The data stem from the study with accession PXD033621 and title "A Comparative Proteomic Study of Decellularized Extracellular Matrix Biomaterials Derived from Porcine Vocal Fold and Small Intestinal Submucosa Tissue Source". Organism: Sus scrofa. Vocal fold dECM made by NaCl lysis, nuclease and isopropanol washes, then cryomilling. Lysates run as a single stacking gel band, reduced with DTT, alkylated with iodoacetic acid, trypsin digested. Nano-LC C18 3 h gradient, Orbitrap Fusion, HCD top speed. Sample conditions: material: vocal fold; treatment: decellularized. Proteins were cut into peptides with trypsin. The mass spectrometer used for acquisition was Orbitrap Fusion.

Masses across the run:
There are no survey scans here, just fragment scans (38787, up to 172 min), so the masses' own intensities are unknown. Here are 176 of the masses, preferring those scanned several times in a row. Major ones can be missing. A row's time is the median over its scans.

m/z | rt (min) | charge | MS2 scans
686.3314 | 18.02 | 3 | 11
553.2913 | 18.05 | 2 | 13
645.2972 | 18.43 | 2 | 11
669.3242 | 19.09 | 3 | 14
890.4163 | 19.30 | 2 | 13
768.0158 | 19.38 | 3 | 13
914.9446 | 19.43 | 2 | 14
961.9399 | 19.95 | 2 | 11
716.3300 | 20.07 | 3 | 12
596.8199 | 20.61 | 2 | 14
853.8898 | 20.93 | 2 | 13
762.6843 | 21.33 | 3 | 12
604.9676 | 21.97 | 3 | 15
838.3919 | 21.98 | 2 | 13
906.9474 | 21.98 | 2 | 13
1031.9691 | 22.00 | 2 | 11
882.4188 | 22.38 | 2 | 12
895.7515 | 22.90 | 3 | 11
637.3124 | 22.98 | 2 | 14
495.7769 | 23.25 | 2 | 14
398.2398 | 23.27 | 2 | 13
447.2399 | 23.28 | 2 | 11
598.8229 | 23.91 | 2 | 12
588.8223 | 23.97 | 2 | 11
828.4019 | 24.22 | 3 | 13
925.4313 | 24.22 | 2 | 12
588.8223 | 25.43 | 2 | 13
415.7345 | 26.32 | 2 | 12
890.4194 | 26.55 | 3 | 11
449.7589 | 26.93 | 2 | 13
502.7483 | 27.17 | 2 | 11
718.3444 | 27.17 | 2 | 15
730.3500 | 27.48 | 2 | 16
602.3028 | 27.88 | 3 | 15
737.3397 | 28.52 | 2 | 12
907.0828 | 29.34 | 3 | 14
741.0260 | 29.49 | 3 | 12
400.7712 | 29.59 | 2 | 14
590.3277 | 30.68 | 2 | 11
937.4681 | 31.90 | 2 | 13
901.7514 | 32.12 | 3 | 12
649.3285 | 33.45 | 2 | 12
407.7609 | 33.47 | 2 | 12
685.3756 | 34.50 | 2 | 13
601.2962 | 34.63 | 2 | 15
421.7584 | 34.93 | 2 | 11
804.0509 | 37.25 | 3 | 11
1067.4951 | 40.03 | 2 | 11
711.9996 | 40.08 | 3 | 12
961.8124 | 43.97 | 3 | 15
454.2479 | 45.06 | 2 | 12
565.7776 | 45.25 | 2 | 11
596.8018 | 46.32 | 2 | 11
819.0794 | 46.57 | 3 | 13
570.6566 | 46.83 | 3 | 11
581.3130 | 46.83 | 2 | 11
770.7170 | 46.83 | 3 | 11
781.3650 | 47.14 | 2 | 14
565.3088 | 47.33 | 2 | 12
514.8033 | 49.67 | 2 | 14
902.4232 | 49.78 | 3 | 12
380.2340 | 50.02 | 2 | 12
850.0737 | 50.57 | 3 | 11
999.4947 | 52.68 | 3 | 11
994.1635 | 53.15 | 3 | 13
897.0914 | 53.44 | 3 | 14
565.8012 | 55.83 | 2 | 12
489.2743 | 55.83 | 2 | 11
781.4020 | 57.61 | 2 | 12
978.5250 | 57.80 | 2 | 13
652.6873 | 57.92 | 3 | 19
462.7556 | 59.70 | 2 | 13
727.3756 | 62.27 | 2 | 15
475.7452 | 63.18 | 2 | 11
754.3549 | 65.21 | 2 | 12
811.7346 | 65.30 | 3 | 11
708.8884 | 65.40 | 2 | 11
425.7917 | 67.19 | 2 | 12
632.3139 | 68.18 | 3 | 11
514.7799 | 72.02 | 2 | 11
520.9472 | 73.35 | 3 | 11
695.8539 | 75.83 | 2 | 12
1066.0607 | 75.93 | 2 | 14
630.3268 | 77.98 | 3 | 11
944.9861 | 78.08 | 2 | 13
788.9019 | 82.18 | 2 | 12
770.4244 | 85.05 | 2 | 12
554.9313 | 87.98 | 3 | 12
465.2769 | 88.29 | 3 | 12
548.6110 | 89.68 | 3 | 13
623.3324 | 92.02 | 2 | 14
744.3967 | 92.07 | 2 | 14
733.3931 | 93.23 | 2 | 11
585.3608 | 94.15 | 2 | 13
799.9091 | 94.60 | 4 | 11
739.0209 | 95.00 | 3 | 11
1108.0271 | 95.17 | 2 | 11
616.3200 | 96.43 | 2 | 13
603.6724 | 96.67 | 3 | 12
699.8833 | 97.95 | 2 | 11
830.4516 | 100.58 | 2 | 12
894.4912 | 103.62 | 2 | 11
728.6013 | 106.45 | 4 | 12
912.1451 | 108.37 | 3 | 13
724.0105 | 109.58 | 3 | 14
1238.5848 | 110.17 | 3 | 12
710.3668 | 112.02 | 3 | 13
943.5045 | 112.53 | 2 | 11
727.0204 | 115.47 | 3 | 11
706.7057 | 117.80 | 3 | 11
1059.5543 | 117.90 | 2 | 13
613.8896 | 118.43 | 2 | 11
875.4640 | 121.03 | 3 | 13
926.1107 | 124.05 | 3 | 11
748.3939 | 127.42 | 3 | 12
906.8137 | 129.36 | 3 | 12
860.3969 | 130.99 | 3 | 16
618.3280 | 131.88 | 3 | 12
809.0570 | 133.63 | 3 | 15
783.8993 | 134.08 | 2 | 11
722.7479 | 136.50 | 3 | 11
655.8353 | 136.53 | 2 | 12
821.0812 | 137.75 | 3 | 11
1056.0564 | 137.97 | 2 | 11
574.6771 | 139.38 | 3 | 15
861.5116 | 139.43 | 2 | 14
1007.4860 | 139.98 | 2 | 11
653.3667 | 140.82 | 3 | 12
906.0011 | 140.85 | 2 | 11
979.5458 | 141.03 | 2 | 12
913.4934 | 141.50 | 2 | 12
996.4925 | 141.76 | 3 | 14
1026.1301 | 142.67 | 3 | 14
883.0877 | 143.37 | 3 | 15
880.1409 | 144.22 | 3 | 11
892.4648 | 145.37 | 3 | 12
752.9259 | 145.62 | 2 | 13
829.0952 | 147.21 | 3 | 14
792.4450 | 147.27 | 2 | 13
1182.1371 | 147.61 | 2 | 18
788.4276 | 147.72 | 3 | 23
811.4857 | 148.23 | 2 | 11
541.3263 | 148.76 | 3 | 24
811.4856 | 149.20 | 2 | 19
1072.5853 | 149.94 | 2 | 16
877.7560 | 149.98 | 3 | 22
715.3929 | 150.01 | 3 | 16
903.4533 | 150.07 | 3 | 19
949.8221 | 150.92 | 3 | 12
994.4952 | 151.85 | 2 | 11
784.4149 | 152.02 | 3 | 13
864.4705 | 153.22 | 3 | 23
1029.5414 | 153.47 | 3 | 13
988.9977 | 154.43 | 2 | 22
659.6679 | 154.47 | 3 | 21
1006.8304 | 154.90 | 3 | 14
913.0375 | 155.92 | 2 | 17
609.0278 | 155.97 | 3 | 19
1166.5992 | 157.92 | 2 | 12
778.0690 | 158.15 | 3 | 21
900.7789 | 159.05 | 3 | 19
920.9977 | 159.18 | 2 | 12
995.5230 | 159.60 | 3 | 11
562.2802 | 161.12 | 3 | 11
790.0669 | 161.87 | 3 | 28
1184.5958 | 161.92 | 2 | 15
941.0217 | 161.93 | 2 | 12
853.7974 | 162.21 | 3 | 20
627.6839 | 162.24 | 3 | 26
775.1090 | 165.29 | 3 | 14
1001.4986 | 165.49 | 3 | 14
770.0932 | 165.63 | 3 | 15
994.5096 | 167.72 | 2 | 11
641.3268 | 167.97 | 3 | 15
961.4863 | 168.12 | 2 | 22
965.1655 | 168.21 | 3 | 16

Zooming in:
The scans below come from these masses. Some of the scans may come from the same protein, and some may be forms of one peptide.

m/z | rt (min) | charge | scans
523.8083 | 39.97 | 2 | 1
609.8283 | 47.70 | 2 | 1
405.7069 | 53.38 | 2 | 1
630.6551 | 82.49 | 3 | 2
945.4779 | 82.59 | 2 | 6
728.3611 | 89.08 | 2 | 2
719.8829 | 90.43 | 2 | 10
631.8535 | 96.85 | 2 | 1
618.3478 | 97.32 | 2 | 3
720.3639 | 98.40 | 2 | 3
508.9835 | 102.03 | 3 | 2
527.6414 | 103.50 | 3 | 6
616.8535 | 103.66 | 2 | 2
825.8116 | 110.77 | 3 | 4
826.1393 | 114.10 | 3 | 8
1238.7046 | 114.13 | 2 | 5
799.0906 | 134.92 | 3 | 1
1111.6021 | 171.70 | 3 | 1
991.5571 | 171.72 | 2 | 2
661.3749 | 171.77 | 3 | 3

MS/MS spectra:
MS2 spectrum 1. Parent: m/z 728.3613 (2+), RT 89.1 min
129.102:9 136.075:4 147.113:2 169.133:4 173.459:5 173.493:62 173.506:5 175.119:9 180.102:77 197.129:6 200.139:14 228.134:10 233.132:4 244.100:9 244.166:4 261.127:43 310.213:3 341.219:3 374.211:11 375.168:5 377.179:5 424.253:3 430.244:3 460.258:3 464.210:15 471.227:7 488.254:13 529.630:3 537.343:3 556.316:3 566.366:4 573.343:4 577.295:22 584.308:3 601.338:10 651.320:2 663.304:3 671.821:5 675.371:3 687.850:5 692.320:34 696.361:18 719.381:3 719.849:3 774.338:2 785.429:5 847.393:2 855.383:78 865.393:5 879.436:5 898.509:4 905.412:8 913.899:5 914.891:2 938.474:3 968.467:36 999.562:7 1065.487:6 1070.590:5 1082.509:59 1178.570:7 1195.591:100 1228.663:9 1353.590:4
Assignments: 175.119 y_1 +R, 377.179 y_3 +SD, 464.210 y_4 +S, 577.295 y_5 +L, 692.320 y_6 +D, 855.383 y_7 +Y, 968.467 y_8 +L, 1082.509 y_9 +N, 1195.591 y_10 +L, 671.821 y_11^2 +M[Oxidation], 261.127 b_2 +LM[Oxidation], 374.211 b_3 +L, 488.254 b_4 +N, 601.338 b_5 +L, 879.436 b_7 +YD, 1065.487 y_9-17, 1178.570 y_10-17, 663.304 y_11-17^2, 197.129 b_2-64, 310.213 b_3-64, 424.253 b_4-64, 471.227 b_4-17, 537.343 b_5-64, 584.308 b_5-17, 233.132 a_2, 460.258 a_4, 573.343 a_5, 696.361 p-64^2, 719.849 p-17^2, 200.139 int LN-28, 228.134 int LN, 341.219 int LNL, 375.168 int M[Oxidation]LN, 136.075 imm Y
Best hit: LM[Oxidation]LNLYDLSSDR
Assignment confidence: confident

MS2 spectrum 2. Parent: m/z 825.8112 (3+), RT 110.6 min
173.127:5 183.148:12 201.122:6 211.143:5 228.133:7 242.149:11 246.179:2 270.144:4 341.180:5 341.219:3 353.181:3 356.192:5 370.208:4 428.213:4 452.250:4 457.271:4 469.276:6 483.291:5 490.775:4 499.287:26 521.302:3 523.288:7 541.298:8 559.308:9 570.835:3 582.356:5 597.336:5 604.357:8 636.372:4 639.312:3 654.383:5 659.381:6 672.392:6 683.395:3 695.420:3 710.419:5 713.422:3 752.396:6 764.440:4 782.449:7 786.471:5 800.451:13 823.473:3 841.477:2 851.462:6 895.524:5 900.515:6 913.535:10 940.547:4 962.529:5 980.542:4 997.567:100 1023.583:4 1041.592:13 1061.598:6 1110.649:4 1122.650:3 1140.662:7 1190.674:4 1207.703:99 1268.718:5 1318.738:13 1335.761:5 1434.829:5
Assignments: 246.179 y_2 +VK, 786.471 y_7, 900.515 y_8 +N, 997.567 y_9 +P, 499.287 y_9^2, 1110.649 y_10 +L, 1207.703 y_11 +P, 604.357 y_11^2, 1335.761 y_12 +Q, 1434.829 y_13 +V, 201.122 b_2 +VT, 559.308 b_6, 672.392 b_7 +L, 800.451 b_8 +Q, 913.535 b_9 +L, 1041.592 b_10 +Q, 1140.662 b_11 +V, 1268.718 b_12 +Q, 980.542 y_9-17, 490.775 y_9-17^2, 1190.674 y_11-17, 1318.738 y_12-17, 659.381 y_12-18^2, 270.144 b_3-18, 341.180 b_4-18, 428.213 b_5-18, 541.298 b_6-18, 654.383 b_7-18, 895.524 b_9-18, 1023.583 b_10-18, 1122.650 b_11-18, 173.127 a_2, 183.148 int PL-28, 211.143 int PL, 228.133 int QV, 242.149 int LQ, 341.219 int LQV, 356.192 int QVQ, 370.208 int QLQ, 469.276 int QLQV, 483.291 int LQLQ, 639.312 int PNGQEL
Best hit: VTSASILQLQVQPLPNGQELLVK
Assignment confidence: confident

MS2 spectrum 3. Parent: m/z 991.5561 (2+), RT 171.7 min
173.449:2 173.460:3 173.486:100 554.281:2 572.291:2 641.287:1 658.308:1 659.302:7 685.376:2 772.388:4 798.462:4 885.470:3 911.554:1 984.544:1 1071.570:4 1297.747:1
Assignments: 659.302 y_6, 772.388 y_7 +L, 885.470 y_8 +L, 984.544 y_9 +V, 1071.570 y_10 +S, 1297.747 y_12 +LI, 572.291 b_5, 685.376 b_6 +I, 798.462 b_7 +L, 911.554 b_8 +I, 641.287 y_6-18, 554.281 b_5-18
Best hit: DIITEILISVLLPNEN[Deamidated]GK
Assignment confidence: likely
Other possibilities: DIITEILISVLLPN[Deamidated]ENGK [unlikely]
The peaks do not settle the modification site.

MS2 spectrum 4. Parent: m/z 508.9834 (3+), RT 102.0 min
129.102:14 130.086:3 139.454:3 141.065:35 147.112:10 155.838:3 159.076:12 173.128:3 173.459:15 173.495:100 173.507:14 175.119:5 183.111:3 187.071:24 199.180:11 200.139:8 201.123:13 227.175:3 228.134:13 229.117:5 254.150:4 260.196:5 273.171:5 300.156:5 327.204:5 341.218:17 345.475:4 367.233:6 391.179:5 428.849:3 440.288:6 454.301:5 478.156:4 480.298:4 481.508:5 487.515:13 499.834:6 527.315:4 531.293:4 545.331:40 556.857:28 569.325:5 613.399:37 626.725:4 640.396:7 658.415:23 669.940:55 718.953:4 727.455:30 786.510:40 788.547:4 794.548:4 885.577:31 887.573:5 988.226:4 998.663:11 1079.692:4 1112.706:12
Assignments: 147.112 y_1 +K, 260.196 y_2 +L, 545.331 y_5 +PTS, 273.171 y_5^2, 658.415 y_6 +L, 786.510 y_7 +K, 885.577 y_8 +V, 998.663 y_9 +L, 499.834 y_9^2, 1112.706 y_10 +N, 556.857 y_10^2, 613.399 y_11^2 +L, 669.940 y_12^2 +L, 727.455 y_13^2 +D, 187.071 b_2 +AD, 300.156 b_3 +L, 129.102 y_1-18, 130.086 y_1-17, 527.315 y_5-18, 159.076 a_2, 173.128 int SL-28, 199.180 int LL-28, 200.139 int LN-28, 201.123 int SL, 227.175 int LL, 228.134 int LN, 229.117 int DL, 327.204 int NLV, 341.218 int LLN, 440.288 int LNLV, 454.301 int LLNL
Best hit: ADLLNLVKLPTSLK
Assignment confidence: confident

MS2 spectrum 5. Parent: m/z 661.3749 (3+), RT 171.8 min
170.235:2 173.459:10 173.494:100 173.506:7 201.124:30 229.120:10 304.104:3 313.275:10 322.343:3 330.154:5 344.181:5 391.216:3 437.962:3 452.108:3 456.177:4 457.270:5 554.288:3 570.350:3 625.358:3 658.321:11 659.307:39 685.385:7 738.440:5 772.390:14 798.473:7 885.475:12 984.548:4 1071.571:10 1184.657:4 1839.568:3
Assignments: 659.307 y_6, 330.154 y_6^2, 772.390 y_7 +L, 885.475 y_8 +L, 984.548 y_9 +V, 1071.571 y_10 +S, 1184.657 y_11 +I, 229.120 b_2 +DI, 685.385 b_6, 798.473 b_7 +L, 554.288 b_5-18, 201.124 a_2, 456.177 int PNEN[Deamidated], 457.270 int IITE
Best hit: DIITEILISVLLPNEN[Deamidated]GK
Assignment confidence: likely
Other possibilities: DIITEILISVLLPN[Deamidated]ENGK [unlikely]
The peaks do not settle the modification site.

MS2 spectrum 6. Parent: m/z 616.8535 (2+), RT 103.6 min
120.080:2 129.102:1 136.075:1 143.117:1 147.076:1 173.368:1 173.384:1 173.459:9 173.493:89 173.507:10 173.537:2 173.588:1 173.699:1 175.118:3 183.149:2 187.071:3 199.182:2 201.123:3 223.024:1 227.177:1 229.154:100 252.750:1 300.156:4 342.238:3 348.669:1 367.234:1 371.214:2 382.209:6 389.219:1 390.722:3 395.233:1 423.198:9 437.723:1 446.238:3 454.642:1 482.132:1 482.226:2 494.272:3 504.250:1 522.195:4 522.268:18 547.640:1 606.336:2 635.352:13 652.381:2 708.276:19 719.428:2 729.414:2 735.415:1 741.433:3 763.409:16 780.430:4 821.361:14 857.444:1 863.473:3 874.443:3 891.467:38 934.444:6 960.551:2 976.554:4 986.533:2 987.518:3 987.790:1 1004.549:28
Assignments: 229.154 y_2 +PL, 342.238 y_3 +L, 187.071 b_2 +DA, 423.198 b_4 +VH, 522.268 b_5 +V, 635.352 b_6 +L, 763.409 b_7 +Q, 382.209 b_7^2, 891.467 b_8 +Q, 446.238 b_8^2, 1004.549 b_9 +L, 504.250 b_5-18, 874.443 b_8-17, 437.723 b_8-17^2, 986.533 b_9-18, 987.518 b_9-17, 494.272 b_9-17^2, 735.415 a_7, 863.473 a_8, 976.554 a_9
Best hit: DAVHVLQQLPL
Assignment confidence: confident

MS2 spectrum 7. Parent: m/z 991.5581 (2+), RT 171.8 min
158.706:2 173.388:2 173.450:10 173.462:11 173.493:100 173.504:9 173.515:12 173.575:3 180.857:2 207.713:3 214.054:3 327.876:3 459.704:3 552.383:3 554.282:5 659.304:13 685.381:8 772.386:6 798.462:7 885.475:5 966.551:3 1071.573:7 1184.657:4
Assignments: 659.304 y_6, 772.386 y_7 +L, 885.475 y_8 +L, 1071.573 y_10 +SV, 1184.657 y_11 +I, 685.381 b_6, 798.462 b_7 +L, 554.282 b_5-18
Best hit: DIITEILISVLLPNEN[Deamidated]GK
Assignment confidence: likely
Other possibilities: DIITEILISVLLPN[Deamidated]ENGK [unlikely]
The peaks do not settle the modification site.

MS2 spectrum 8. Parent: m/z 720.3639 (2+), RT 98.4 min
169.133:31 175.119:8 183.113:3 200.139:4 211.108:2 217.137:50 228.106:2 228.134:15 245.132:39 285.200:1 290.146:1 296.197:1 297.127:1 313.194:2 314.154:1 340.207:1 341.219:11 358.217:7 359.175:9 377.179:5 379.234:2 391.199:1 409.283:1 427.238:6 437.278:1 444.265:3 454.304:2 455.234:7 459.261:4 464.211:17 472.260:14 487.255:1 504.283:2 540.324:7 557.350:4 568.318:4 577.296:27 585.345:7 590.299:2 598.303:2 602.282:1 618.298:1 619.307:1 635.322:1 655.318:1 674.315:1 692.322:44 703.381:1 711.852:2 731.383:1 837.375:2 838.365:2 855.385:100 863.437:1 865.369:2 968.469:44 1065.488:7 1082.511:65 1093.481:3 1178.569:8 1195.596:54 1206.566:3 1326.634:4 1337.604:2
Relative to scan 1, this peptide measures about 15.99 Da lighter. Shared peaks include scan 1's y_3, y_4, y_5, y_6, y_7, y_8, y_9 and y_10. Shifted by that mass: scan 1's b_2 to 245.132, b_3 to 358.217, b_4 to 472.260, b_5 to 585.345, b_7 to 863.437.
Assignments: 175.119 y_1 +R, 290.146 y_2 +D, 377.179 y_3 +S, 464.211 y_4 +S, 577.296 y_5 +L, 692.322 y_6 +D, 855.385 y_7 +Y, 968.469 y_8 +L, 1082.511 y_9 +N, 1195.596 y_10 +L, 598.303 y_10^2, 1326.634 y_11 +M, 245.132 b_2 +LM, 358.217 b_3 +L, 472.260 b_4 +N, 585.345 b_5 +L, 863.437 b_7 +YD, 674.315 y_6-18, 837.375 y_7-18, 838.365 y_7-17, 1065.488 y_9-17, 1178.569 y_10-17, 340.207 b_3-18, 455.234 b_4-17, 568.318 b_5-17, 731.383 b_6-17, 217.137 a_2, 444.265 a_4, 557.350 a_5, 711.852 p-17^2, 200.139 int LN-28, 228.134 int LN, 341.219 int LNL, 359.175 int MLN, 391.199 int NLY, 504.283 int LNLY
Best hit: LMLNLYDLSSDR
Assignment confidence: confident

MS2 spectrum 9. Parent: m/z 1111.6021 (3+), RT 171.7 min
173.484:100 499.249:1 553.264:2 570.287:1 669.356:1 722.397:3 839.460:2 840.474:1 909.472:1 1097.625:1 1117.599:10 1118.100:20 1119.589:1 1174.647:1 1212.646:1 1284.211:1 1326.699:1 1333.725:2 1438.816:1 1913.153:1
Assignments: 722.397 y_6, 1097.625 y_9 +YVL, 1212.646 y_10 +D, 1438.816 y_12 +LL, 1117.599 y_19^2, 499.249 b_5, 570.287 b_6 +A, 669.356 b_7 +V, 839.460 b_9 +VA, 553.264 b_6-17, 1118.100 y_19^2 isotope
Best hit: DVVNAAVVAFLPPEELMVLLDYVLPELAHR
Assignment confidence: probable

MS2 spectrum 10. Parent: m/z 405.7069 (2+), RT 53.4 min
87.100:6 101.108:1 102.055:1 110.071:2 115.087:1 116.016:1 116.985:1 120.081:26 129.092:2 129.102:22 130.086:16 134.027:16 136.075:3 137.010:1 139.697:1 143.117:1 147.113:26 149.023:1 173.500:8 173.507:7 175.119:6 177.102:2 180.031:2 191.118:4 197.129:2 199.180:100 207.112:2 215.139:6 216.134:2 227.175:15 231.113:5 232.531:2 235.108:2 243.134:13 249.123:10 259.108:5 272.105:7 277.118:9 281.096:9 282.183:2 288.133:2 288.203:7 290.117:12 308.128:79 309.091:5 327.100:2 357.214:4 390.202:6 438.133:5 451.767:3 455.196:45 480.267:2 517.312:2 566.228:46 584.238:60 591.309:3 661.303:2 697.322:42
Assignments: nothing assigned
Best hit: unidentified

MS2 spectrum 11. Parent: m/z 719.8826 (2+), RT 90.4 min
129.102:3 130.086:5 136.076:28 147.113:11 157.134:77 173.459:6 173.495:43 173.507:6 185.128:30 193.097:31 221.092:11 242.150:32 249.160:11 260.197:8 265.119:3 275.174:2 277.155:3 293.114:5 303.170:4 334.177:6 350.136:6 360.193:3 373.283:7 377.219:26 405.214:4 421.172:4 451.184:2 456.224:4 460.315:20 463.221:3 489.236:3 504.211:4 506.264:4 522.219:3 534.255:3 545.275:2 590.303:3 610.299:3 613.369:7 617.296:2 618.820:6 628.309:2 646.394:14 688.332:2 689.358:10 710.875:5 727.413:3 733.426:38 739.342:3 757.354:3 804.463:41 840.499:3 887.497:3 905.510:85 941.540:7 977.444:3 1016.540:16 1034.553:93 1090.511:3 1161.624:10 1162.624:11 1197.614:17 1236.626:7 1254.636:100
Assignments: 147.113 y_1 +K, 260.197 y_2 +I, 373.283 y_3 +L, 460.315 y_4 +S, 646.394 y_5 +W, 733.426 y_6 +S, 804.463 y_7 +A, 905.510 y_8 +T, 1034.553 y_9 +E, 1197.614 y_10 +Y, 1254.636 y_11 +G, 185.128 b_2 +AL, 242.150 b_3 +G, 405.214 b_4 +Y, 534.255 b_5 +E, 129.102 y_1-18, 130.086 y_1-17, 887.497 y_8-18, 1016.540 y_9-18, 590.303 y_10-18^2, 1236.626 y_11-18, 618.820 y_11-18^2, 617.296 b_6-18, 688.332 b_7-18, 157.134 a_2, 377.219 a_4, 506.264 a_5, 710.875 p-18^2, 193.097 int GY-28, 221.092 int GY, 265.119 int YE-28, 293.114 int YE, 334.177 int LGY, 350.136 int GYE, 451.184 int GYET, 463.221 int LGYE, 136.076 imm Y
Best hit: ALGYETASWSLIK
Assignment confidence: confident

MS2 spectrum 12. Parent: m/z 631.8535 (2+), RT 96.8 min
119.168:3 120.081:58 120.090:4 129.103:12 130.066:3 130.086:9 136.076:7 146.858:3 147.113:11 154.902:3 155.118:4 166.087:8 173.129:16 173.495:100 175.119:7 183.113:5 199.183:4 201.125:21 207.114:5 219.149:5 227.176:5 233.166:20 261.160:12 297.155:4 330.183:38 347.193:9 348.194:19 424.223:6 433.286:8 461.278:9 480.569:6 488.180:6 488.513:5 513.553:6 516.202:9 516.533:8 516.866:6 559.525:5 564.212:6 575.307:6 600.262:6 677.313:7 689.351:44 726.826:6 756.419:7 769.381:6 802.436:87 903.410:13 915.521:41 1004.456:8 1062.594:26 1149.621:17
Assignments: 147.113 y_1 +K, 347.193 y_3 +AE, 575.307 y_5 +S[Formyl]I, 689.351 y_6 +N, 802.436 y_7 +L, 915.521 y_8 +L, 1062.594 y_9 +F, 1149.621 y_10 +S, 201.125 b_2 +LS, 348.194 b_3 +F, 461.278 b_4 +L, 129.103 y_1-18, 130.086 y_1-17, 183.113 b_2-18, 330.183 b_3-18, 173.129 a_2, 433.286 a_4, 199.183 int LL-28, 227.176 int LL, 233.166 int FL-28, 261.160 int FL, 120.081 imm F
Best hit: LSFLLNS[Formyl]IAEK
Assignment confidence: probable

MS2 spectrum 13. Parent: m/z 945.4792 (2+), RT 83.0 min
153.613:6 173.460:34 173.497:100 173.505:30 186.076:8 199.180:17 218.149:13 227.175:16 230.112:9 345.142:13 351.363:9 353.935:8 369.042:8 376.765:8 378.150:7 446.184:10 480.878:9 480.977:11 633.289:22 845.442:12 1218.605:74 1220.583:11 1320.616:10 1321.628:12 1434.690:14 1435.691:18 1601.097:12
Assignments: 218.149 y_2 +AK, 633.289 y_6, 845.442 y_8 +LV, 1218.605 y_11 +PEF, 1434.690 y_13 +DT, 227.175 b_2 +IL, 199.180 a_2, 345.142 int TQD, 1435.691 y_13 isotope
Best hit: ILTQDTPEFLVDQGN[Deamidated]AK
Assignment confidence: probable

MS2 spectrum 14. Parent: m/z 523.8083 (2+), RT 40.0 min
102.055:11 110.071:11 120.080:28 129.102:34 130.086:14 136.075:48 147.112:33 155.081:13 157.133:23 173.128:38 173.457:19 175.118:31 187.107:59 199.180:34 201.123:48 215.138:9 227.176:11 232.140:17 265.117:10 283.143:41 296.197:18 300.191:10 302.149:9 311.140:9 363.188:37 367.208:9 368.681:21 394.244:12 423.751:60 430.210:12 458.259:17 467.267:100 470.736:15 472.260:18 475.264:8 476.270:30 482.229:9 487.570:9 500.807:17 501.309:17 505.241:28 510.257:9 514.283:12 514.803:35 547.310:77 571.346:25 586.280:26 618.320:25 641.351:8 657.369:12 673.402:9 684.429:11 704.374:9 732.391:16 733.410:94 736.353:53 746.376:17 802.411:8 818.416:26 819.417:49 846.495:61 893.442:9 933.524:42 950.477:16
Assignments: 147.112 y_1 +K, 363.188 y_3 +SE, 476.270 y_4 +I, 547.310 y_5 +A, 733.410 y_6 +K[Carboxymethyl], 367.208 y_6^2, 846.495 y_7 +I, 423.751 y_7^2, 933.524 y_8 +S, 467.267 y_8^2, 201.123 b_2 +LS, 571.346 b_5 +IK[Carboxymethyl]A, 684.429 b_6 +I, 129.102 y_1-18, 130.086 y_1-17, 458.259 y_4-18, 296.197 b_3-18, 173.128 a_2, 514.803 p-18^2, 300.191 int IK[Carboxymethyl], 102.055 imm E
Best hit: LSIK[Carboxymethyl]AISEK
Assignment confidence: likely

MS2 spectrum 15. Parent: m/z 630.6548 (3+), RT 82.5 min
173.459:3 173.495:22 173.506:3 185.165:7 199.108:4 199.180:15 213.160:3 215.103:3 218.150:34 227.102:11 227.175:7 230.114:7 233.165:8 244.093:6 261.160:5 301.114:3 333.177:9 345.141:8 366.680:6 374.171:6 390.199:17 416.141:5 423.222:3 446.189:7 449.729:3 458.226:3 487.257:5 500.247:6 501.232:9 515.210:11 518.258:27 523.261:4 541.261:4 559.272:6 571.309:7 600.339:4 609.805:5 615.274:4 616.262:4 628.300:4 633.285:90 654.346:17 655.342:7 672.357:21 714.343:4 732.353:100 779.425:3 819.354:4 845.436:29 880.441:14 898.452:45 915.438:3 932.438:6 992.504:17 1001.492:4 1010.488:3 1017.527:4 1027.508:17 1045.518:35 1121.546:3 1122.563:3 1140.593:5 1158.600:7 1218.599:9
Same neutral mass as scan 13, in a different charge state and at about the same time. Recurring here: scan 13's b_2, y_2, y_6, y_8 and y_11.
Assignments: 218.150 y_2 +AK, 333.177 y_3 +N[Deamidated], 390.199 y_4 +G, 518.258 y_5 +Q, 633.285 y_6 +D, 732.353 y_7 +V, 366.680 y_7^2, 845.436 y_8 +L, 423.222 y_8^2, 992.504 y_9 +F, 1121.546 y_10 +E, 1218.599 y_11 +P, 609.805 y_11^2, 227.175 b_2 +IL, 571.309 b_5 +TQD, 672.357 b_6 +T, 898.452 b_8 +PE, 1045.518 b_9 +F, 1158.600 b_10 +L, 501.232 y_5-17, 615.274 y_6-18, 616.262 y_6-17, 714.343 y_7-18, 654.346 b_6-18, 880.441 b_8-18, 1027.508 b_9-18, 1140.593 b_10-18, 199.180 a_2, 1017.527 a_9, 185.165 int LV-28, 199.108 int TP, 213.160 int LV, 215.103 int VD, 227.102 int PE, 230.114 int TQ, 233.165 int FL-28, 244.093 int QD, 261.160 int FL, 301.114 int DQG, 345.141 int TQD, 374.171 int PEF, 416.141 int DQGN[Deamidated], 446.189 int TQDT, 458.226 int LTQD, 487.257 int PEFL
Best hit: ILTQDTPEFLVDQGN[Deamidated]AK
Assignment confidence: confident

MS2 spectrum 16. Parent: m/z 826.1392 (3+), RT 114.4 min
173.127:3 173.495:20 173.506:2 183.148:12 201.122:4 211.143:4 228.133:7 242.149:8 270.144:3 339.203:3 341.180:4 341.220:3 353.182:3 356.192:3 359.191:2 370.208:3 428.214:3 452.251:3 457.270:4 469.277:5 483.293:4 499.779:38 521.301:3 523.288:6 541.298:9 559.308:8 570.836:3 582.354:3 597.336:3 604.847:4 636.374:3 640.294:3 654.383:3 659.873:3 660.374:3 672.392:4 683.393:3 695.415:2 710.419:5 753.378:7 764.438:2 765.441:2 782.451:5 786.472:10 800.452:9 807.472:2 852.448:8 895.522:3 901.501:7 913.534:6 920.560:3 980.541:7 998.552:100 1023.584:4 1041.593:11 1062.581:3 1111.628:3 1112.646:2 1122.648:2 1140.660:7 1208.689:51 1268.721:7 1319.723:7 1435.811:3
Compared with scan 2, this peptide measures about 0.98 Da heavier. The peaks in common include scan 2's b_6, b_7, b_8, b_9, b_10, b_11, b_12 and y_7. Shifted by that mass, divided by the ion's charge: that scan's y_8 to 901.501, y_9 to 998.552, y_9^2 to 499.779, y_10 to 1111.628, y_11 to 1208.689.
Assignments: 786.472 y_7, 901.501 y_8 +N[Deamidated], 998.552 y_9 +P, 499.779 y_9^2, 1111.628 y_10 +L, 1208.689 y_11 +P, 604.847 y_11^2, 1435.811 y_13 +VQ, 201.122 b_2 +VT, 359.191 b_4 +SA, 559.308 b_6 +SI, 672.392 b_7 +L, 800.452 b_8 +Q, 913.534 b_9 +L, 1041.593 b_10 +Q, 1140.660 b_11 +V, 1268.721 b_12 +Q, 980.541 y_9-18, 1319.723 y_12-17, 659.873 y_12-18^2, 270.144 b_3-18, 341.180 b_4-18, 428.214 b_5-18, 541.298 b_6-18, 654.383 b_7-18, 895.522 b_9-18, 1023.584 b_10-18, 1122.648 b_11-18, 173.127 a_2, 183.148 int PL-28, 211.143 int PL, 228.133 int QV, 242.149 int LQ, 339.203 int QPL, 341.220 int LQV, 356.192 int QVQ, 370.208 int QLQ, 469.277 int QLQV, 483.293 int LQLQ, 640.294 int PN[Deamidated]GQEL, 660.374 y_12-18^2 isotope
Best hit: VTSASILQLQVQPLPN[Deamidated]GQELLVK
Assignment confidence: confident

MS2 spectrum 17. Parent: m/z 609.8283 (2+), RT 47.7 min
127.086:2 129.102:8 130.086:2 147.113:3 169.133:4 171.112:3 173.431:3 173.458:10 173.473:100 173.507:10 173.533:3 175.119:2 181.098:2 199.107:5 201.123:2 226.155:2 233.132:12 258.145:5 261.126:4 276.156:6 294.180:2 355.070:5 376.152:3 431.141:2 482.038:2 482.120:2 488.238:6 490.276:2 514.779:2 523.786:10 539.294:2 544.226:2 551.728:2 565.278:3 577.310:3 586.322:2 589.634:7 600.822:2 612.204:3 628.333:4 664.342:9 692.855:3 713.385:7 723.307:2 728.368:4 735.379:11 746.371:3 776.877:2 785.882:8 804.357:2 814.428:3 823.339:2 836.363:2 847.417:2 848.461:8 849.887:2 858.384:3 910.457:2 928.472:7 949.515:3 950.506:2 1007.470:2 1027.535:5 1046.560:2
Assignments: 175.119 y_1 +R, 490.276 y_4 +PAF, 577.310 y_5 +S, 664.342 y_6 +S, 735.379 y_7 +A, 848.461 y_8 +L, 949.515 y_9 +T, 1046.560 y_10 +P, 523.786 y_10^2, 514.779 y_10-18^2, 600.822 p-18^2
Best hit: ATPTLASSPAFR
Assignment confidence: confident

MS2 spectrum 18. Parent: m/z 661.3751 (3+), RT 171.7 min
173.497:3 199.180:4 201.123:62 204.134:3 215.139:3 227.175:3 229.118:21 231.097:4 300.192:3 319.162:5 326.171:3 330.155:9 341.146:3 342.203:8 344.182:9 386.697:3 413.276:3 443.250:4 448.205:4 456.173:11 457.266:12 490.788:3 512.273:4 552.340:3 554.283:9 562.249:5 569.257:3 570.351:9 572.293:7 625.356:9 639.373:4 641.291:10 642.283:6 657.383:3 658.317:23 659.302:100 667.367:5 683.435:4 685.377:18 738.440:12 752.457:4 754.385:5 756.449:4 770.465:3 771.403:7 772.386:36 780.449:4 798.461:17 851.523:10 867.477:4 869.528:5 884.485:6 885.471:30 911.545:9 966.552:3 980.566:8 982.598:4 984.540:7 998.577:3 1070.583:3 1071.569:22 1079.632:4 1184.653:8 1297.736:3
Assignments: 204.134 y_2 +GK, 319.162 y_3 +N[Deamidated], 448.205 y_4 +E, 562.249 y_5 +N, 659.302 y_6 +P, 330.155 y_6^2, 772.386 y_7 +L, 386.697 y_7^2, 885.471 y_8 +L, 984.540 y_9 +V, 1071.569 y_10 +S, 1184.653 y_11 +I, 1297.736 y_12 +L, 229.118 b_2 +DI, 342.203 b_3 +I, 443.250 b_4 +T, 572.293 b_5 +E, 685.377 b_6 +I, 798.461 b_7 +L, 911.545 b_8 +I, 998.577 b_9 +S, 641.291 y_6-18, 554.283 b_5-18, 667.367 b_6-18, 780.449 b_7-18, 980.566 b_9-18, 1079.632 b_10-18, 201.123 a_2, 657.383 a_6, 770.465 a_7, 199.180 int II-28, 215.139 int IT, 227.175 int II, 231.097 int TE, 300.192 int ISV, 326.171 int ITE-18, 341.146 int PNE, 344.182 int ITE, 413.276 int LISV, 456.173 int PNEN[Deamidated], 457.266 int IITE
Best hit: DIITEILISVLLPNEN[Deamidated]GK
Assignment confidence: confident

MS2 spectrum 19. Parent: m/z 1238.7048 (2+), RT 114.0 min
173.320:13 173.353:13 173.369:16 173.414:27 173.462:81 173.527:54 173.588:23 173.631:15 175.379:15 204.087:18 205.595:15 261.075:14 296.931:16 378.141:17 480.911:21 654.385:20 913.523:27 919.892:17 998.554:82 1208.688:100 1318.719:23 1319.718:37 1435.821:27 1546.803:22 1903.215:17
Assignments: 998.554 y_9, 1208.688 y_11 +PL, 1435.821 y_13 +VQ, 913.523 b_9, 1318.719 y_12-18, 1319.718 y_12-17, 654.385 b_7-18
Best hit: VTSASILQLQVQPLPN[Deamidated]GQELLVK
Assignment confidence: possible

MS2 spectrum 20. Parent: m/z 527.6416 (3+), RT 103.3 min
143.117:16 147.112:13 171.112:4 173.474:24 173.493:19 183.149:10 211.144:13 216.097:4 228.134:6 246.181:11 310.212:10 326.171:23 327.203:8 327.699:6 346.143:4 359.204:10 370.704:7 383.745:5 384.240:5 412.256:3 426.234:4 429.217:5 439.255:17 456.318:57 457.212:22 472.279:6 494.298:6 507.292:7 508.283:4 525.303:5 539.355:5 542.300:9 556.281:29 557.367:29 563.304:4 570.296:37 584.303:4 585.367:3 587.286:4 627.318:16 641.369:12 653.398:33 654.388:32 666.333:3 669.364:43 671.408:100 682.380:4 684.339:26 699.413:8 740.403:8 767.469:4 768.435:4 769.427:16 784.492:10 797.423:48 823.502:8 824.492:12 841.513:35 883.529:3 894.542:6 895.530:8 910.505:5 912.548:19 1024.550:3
Assignments: 147.112 y_1 +K, 246.181 y_2 +V, 456.318 y_4 +PL, 557.367 y_5 +T, 671.408 y_6 +N, 784.492 y_7 +L, 841.513 y_8 +G, 912.548 y_9 +A, 211.144 b_2 +IP, 439.255 b_4 +LD, 570.296 b_5 +M, 669.364 b_6 +V, 740.403 b_7 +A, 797.423 b_8 +G, 910.505 b_9 +L, 1024.550 b_10 +N, 539.355 y_5-18, 653.398 y_6-18, 654.388 y_6-17, 327.203 y_6-18^2, 327.699 y_6-17^2, 767.469 y_7-17, 383.745 y_7-18^2, 384.240 y_7-17^2, 823.502 y_8-18, 824.492 y_8-17, 412.256 y_8-18^2, 894.542 y_9-18, 895.530 y_9-17, 183.149 a_2, 542.300 a_5, 641.369 a_6, 769.427 a_8, 143.117 int VA-28, 171.112 int VA, 216.097 int NT, 228.134 int LN, 310.212 int PLV, 326.171 int PLD, 346.143 int DMV, 426.234 int LNTP, 457.212 int PLDM, 556.281 int PLDMV, 627.318 int PLDMVA
Best hit: IPLDMVAGLNTPLVK
Assignment confidence: confident

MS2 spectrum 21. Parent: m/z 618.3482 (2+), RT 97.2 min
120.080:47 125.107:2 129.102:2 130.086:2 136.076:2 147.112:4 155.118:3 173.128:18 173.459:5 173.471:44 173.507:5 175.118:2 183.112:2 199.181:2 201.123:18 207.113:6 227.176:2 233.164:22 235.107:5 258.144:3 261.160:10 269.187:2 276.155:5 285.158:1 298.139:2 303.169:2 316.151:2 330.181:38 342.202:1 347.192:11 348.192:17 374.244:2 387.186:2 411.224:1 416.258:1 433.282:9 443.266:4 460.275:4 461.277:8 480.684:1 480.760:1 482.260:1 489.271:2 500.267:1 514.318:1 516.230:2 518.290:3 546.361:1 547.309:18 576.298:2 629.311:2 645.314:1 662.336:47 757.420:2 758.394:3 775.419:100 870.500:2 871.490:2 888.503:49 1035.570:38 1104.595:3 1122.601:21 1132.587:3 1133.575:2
Relative to scan 12, the neutral mass is about 27.01 Da lighter. The peaks in common include that scan's b_2, b_3, b_4, y_1 and y_3. Shifted by that mass: scan 12's y_6 to 662.336, y_7 to 775.419, y_8 to 888.503, y_9 to 1035.570, y_10 to 1122.601.
Assignments: 147.112 y_1 +K, 276.155 y_2 +E, 347.192 y_3 +A, 460.275 y_4 +I, 547.309 y_5 +S, 662.336 y_6 +N[Deamidated], 775.419 y_7 +L, 888.503 y_8 +L, 1035.570 y_9 +F, 518.290 y_9^2, 1122.601 y_10 +S, 201.123 b_2 +LS, 348.192 b_3 +F, 461.277 b_4 +L, 129.102 y_1-18, 130.086 y_1-17, 258.144 y_2-18, 645.314 y_6-17, 870.500 y_8-18, 1104.595 y_10-18, 183.112 b_2-18, 330.181 b_3-18, 443.266 b_4-18, 871.490 b_8-18, 173.128 a_2, 433.282 a_4, 199.181 int LL-28, 207.113 int SF-28, 227.176 int LL, 233.164 int FL-28, 235.107 int SF, 261.160 int FL, 298.139 int LN[Deamidated]S-18, 316.151 int LN[Deamidated]S, 342.202 int LLN[Deamidated], 374.244 int FLL, 387.186 int N[Deamidated]SIA, 489.271 int FLLN[Deamidated], 120.080 imm F
Best hit: LSFLLN[Deamidated]SIAEK
Assignment confidence: confident

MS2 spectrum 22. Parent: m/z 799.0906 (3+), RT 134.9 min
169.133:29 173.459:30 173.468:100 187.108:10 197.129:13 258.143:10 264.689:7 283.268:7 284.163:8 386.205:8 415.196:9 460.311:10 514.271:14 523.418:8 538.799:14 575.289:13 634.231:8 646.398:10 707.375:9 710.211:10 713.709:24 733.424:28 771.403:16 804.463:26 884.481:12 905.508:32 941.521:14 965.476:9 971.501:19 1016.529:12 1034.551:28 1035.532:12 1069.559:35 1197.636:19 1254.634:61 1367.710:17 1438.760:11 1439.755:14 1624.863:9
Compared with scan 11, this peptide measures about 956.50 Da heavier. The peaks in common include that scan's y_4, y_5, y_6, y_7, y_8, y_9 and y_11.
Assignments: 460.311 y_4, 646.398 y_5 +W, 733.424 y_6 +S, 804.463 y_7 +A, 905.508 y_8 +T, 1034.551 y_9 +E, 1254.634 y_11 +GY, 1367.710 y_12 +L, 1438.760 y_13 +A, 1624.863 y_14 +K[Carboxymethyl], 971.501 y_17^2 +SMV, 1069.559 y_19^2 +PV, 258.143 b_3 +SGI, 771.403 b_8, 1016.529 y_9-18, 169.133 int PV-28, 187.108 int VS, 197.129 int PV, 284.163 int PVS, 514.271 int PVSMV, 1439.755 y_13 isotope
Best hit: SGIPVSMVK[Carboxymethyl]ALGYETASWSLIK
Assignment confidence: likely

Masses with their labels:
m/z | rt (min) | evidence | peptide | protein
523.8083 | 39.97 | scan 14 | LSIK[Carboxymethyl]AISEK (uncertain) | BPIFB1, if the peptide is right
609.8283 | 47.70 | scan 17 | ATPTLASSPAFR | Alpha-N-acetylglucosaminidase (A0A8D1JAZ7)
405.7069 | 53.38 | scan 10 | not assigned | -
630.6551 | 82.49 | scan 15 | ILTQDTPEFLVDQGN[Deamidated]AK | BPIFB1
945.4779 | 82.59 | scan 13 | ILTQDTPEFLVDQGN[Deamidated]AK | BPIFB1
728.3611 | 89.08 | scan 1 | LM[Oxidation]LNLYDLSSDR | BPIFB1
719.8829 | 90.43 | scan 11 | ALGYETASWSLIK | BPIFB1
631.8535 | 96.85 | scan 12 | LSFLLNS[Formyl]IAEK | BPIFB1
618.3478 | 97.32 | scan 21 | LSFLLN[Deamidated]SIAEK | BPIFB1
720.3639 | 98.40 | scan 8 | LMLNLYDLSSDR | BPIFB1
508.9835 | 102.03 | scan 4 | ADLLNLVKLPTSLK | BPIFB1
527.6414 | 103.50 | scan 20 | IPLDMVAGLNTPLVK | BPIFB1
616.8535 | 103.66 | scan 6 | DAVHVLQQLPL | BPIFB1
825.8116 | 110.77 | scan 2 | VTSASILQLQVQPLPNGQELLVK | BPIFB1
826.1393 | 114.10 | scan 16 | VTSASILQLQVQPLPN[Deamidated]GQELLVK | BPIFB1
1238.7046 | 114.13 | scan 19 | VTSASILQLQVQPLPN[Deamidated]GQELLVK (only a guess) | BPIFB1, if the peptide is right
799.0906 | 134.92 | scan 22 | SGIPVSMVK[Carboxymethyl]ALGYETASWSLIK (uncertain) | BPIFB1, if the peptide is right
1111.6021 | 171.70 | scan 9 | DVVNAAVVAFLPPEELMVLLDYVLPELAHR | BPIFB1
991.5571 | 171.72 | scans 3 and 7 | DIITEILISVLLPNEN[Deamidated]GK (site uncertain) | BPIFB1
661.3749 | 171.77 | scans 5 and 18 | DIITEILISVLLPNEN[Deamidated]GK | BPIFB1

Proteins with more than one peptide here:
- Scans 1, 2, 3, 4, 5, 6, 7, 8, 9, 11, 12, 13, 15, 16, 18, 20 and 21: 10 peptides of BPI fold containing family B member 1 (BPIFB1, A0A8D1KXC5). These scans cover residues 48-58, 86-123, 170-180, 210-223, 284-313, 337-353, 392-403, 421-438 and 450-462 of its 472 residues. Scans 14, 19 and 22 may belong here too.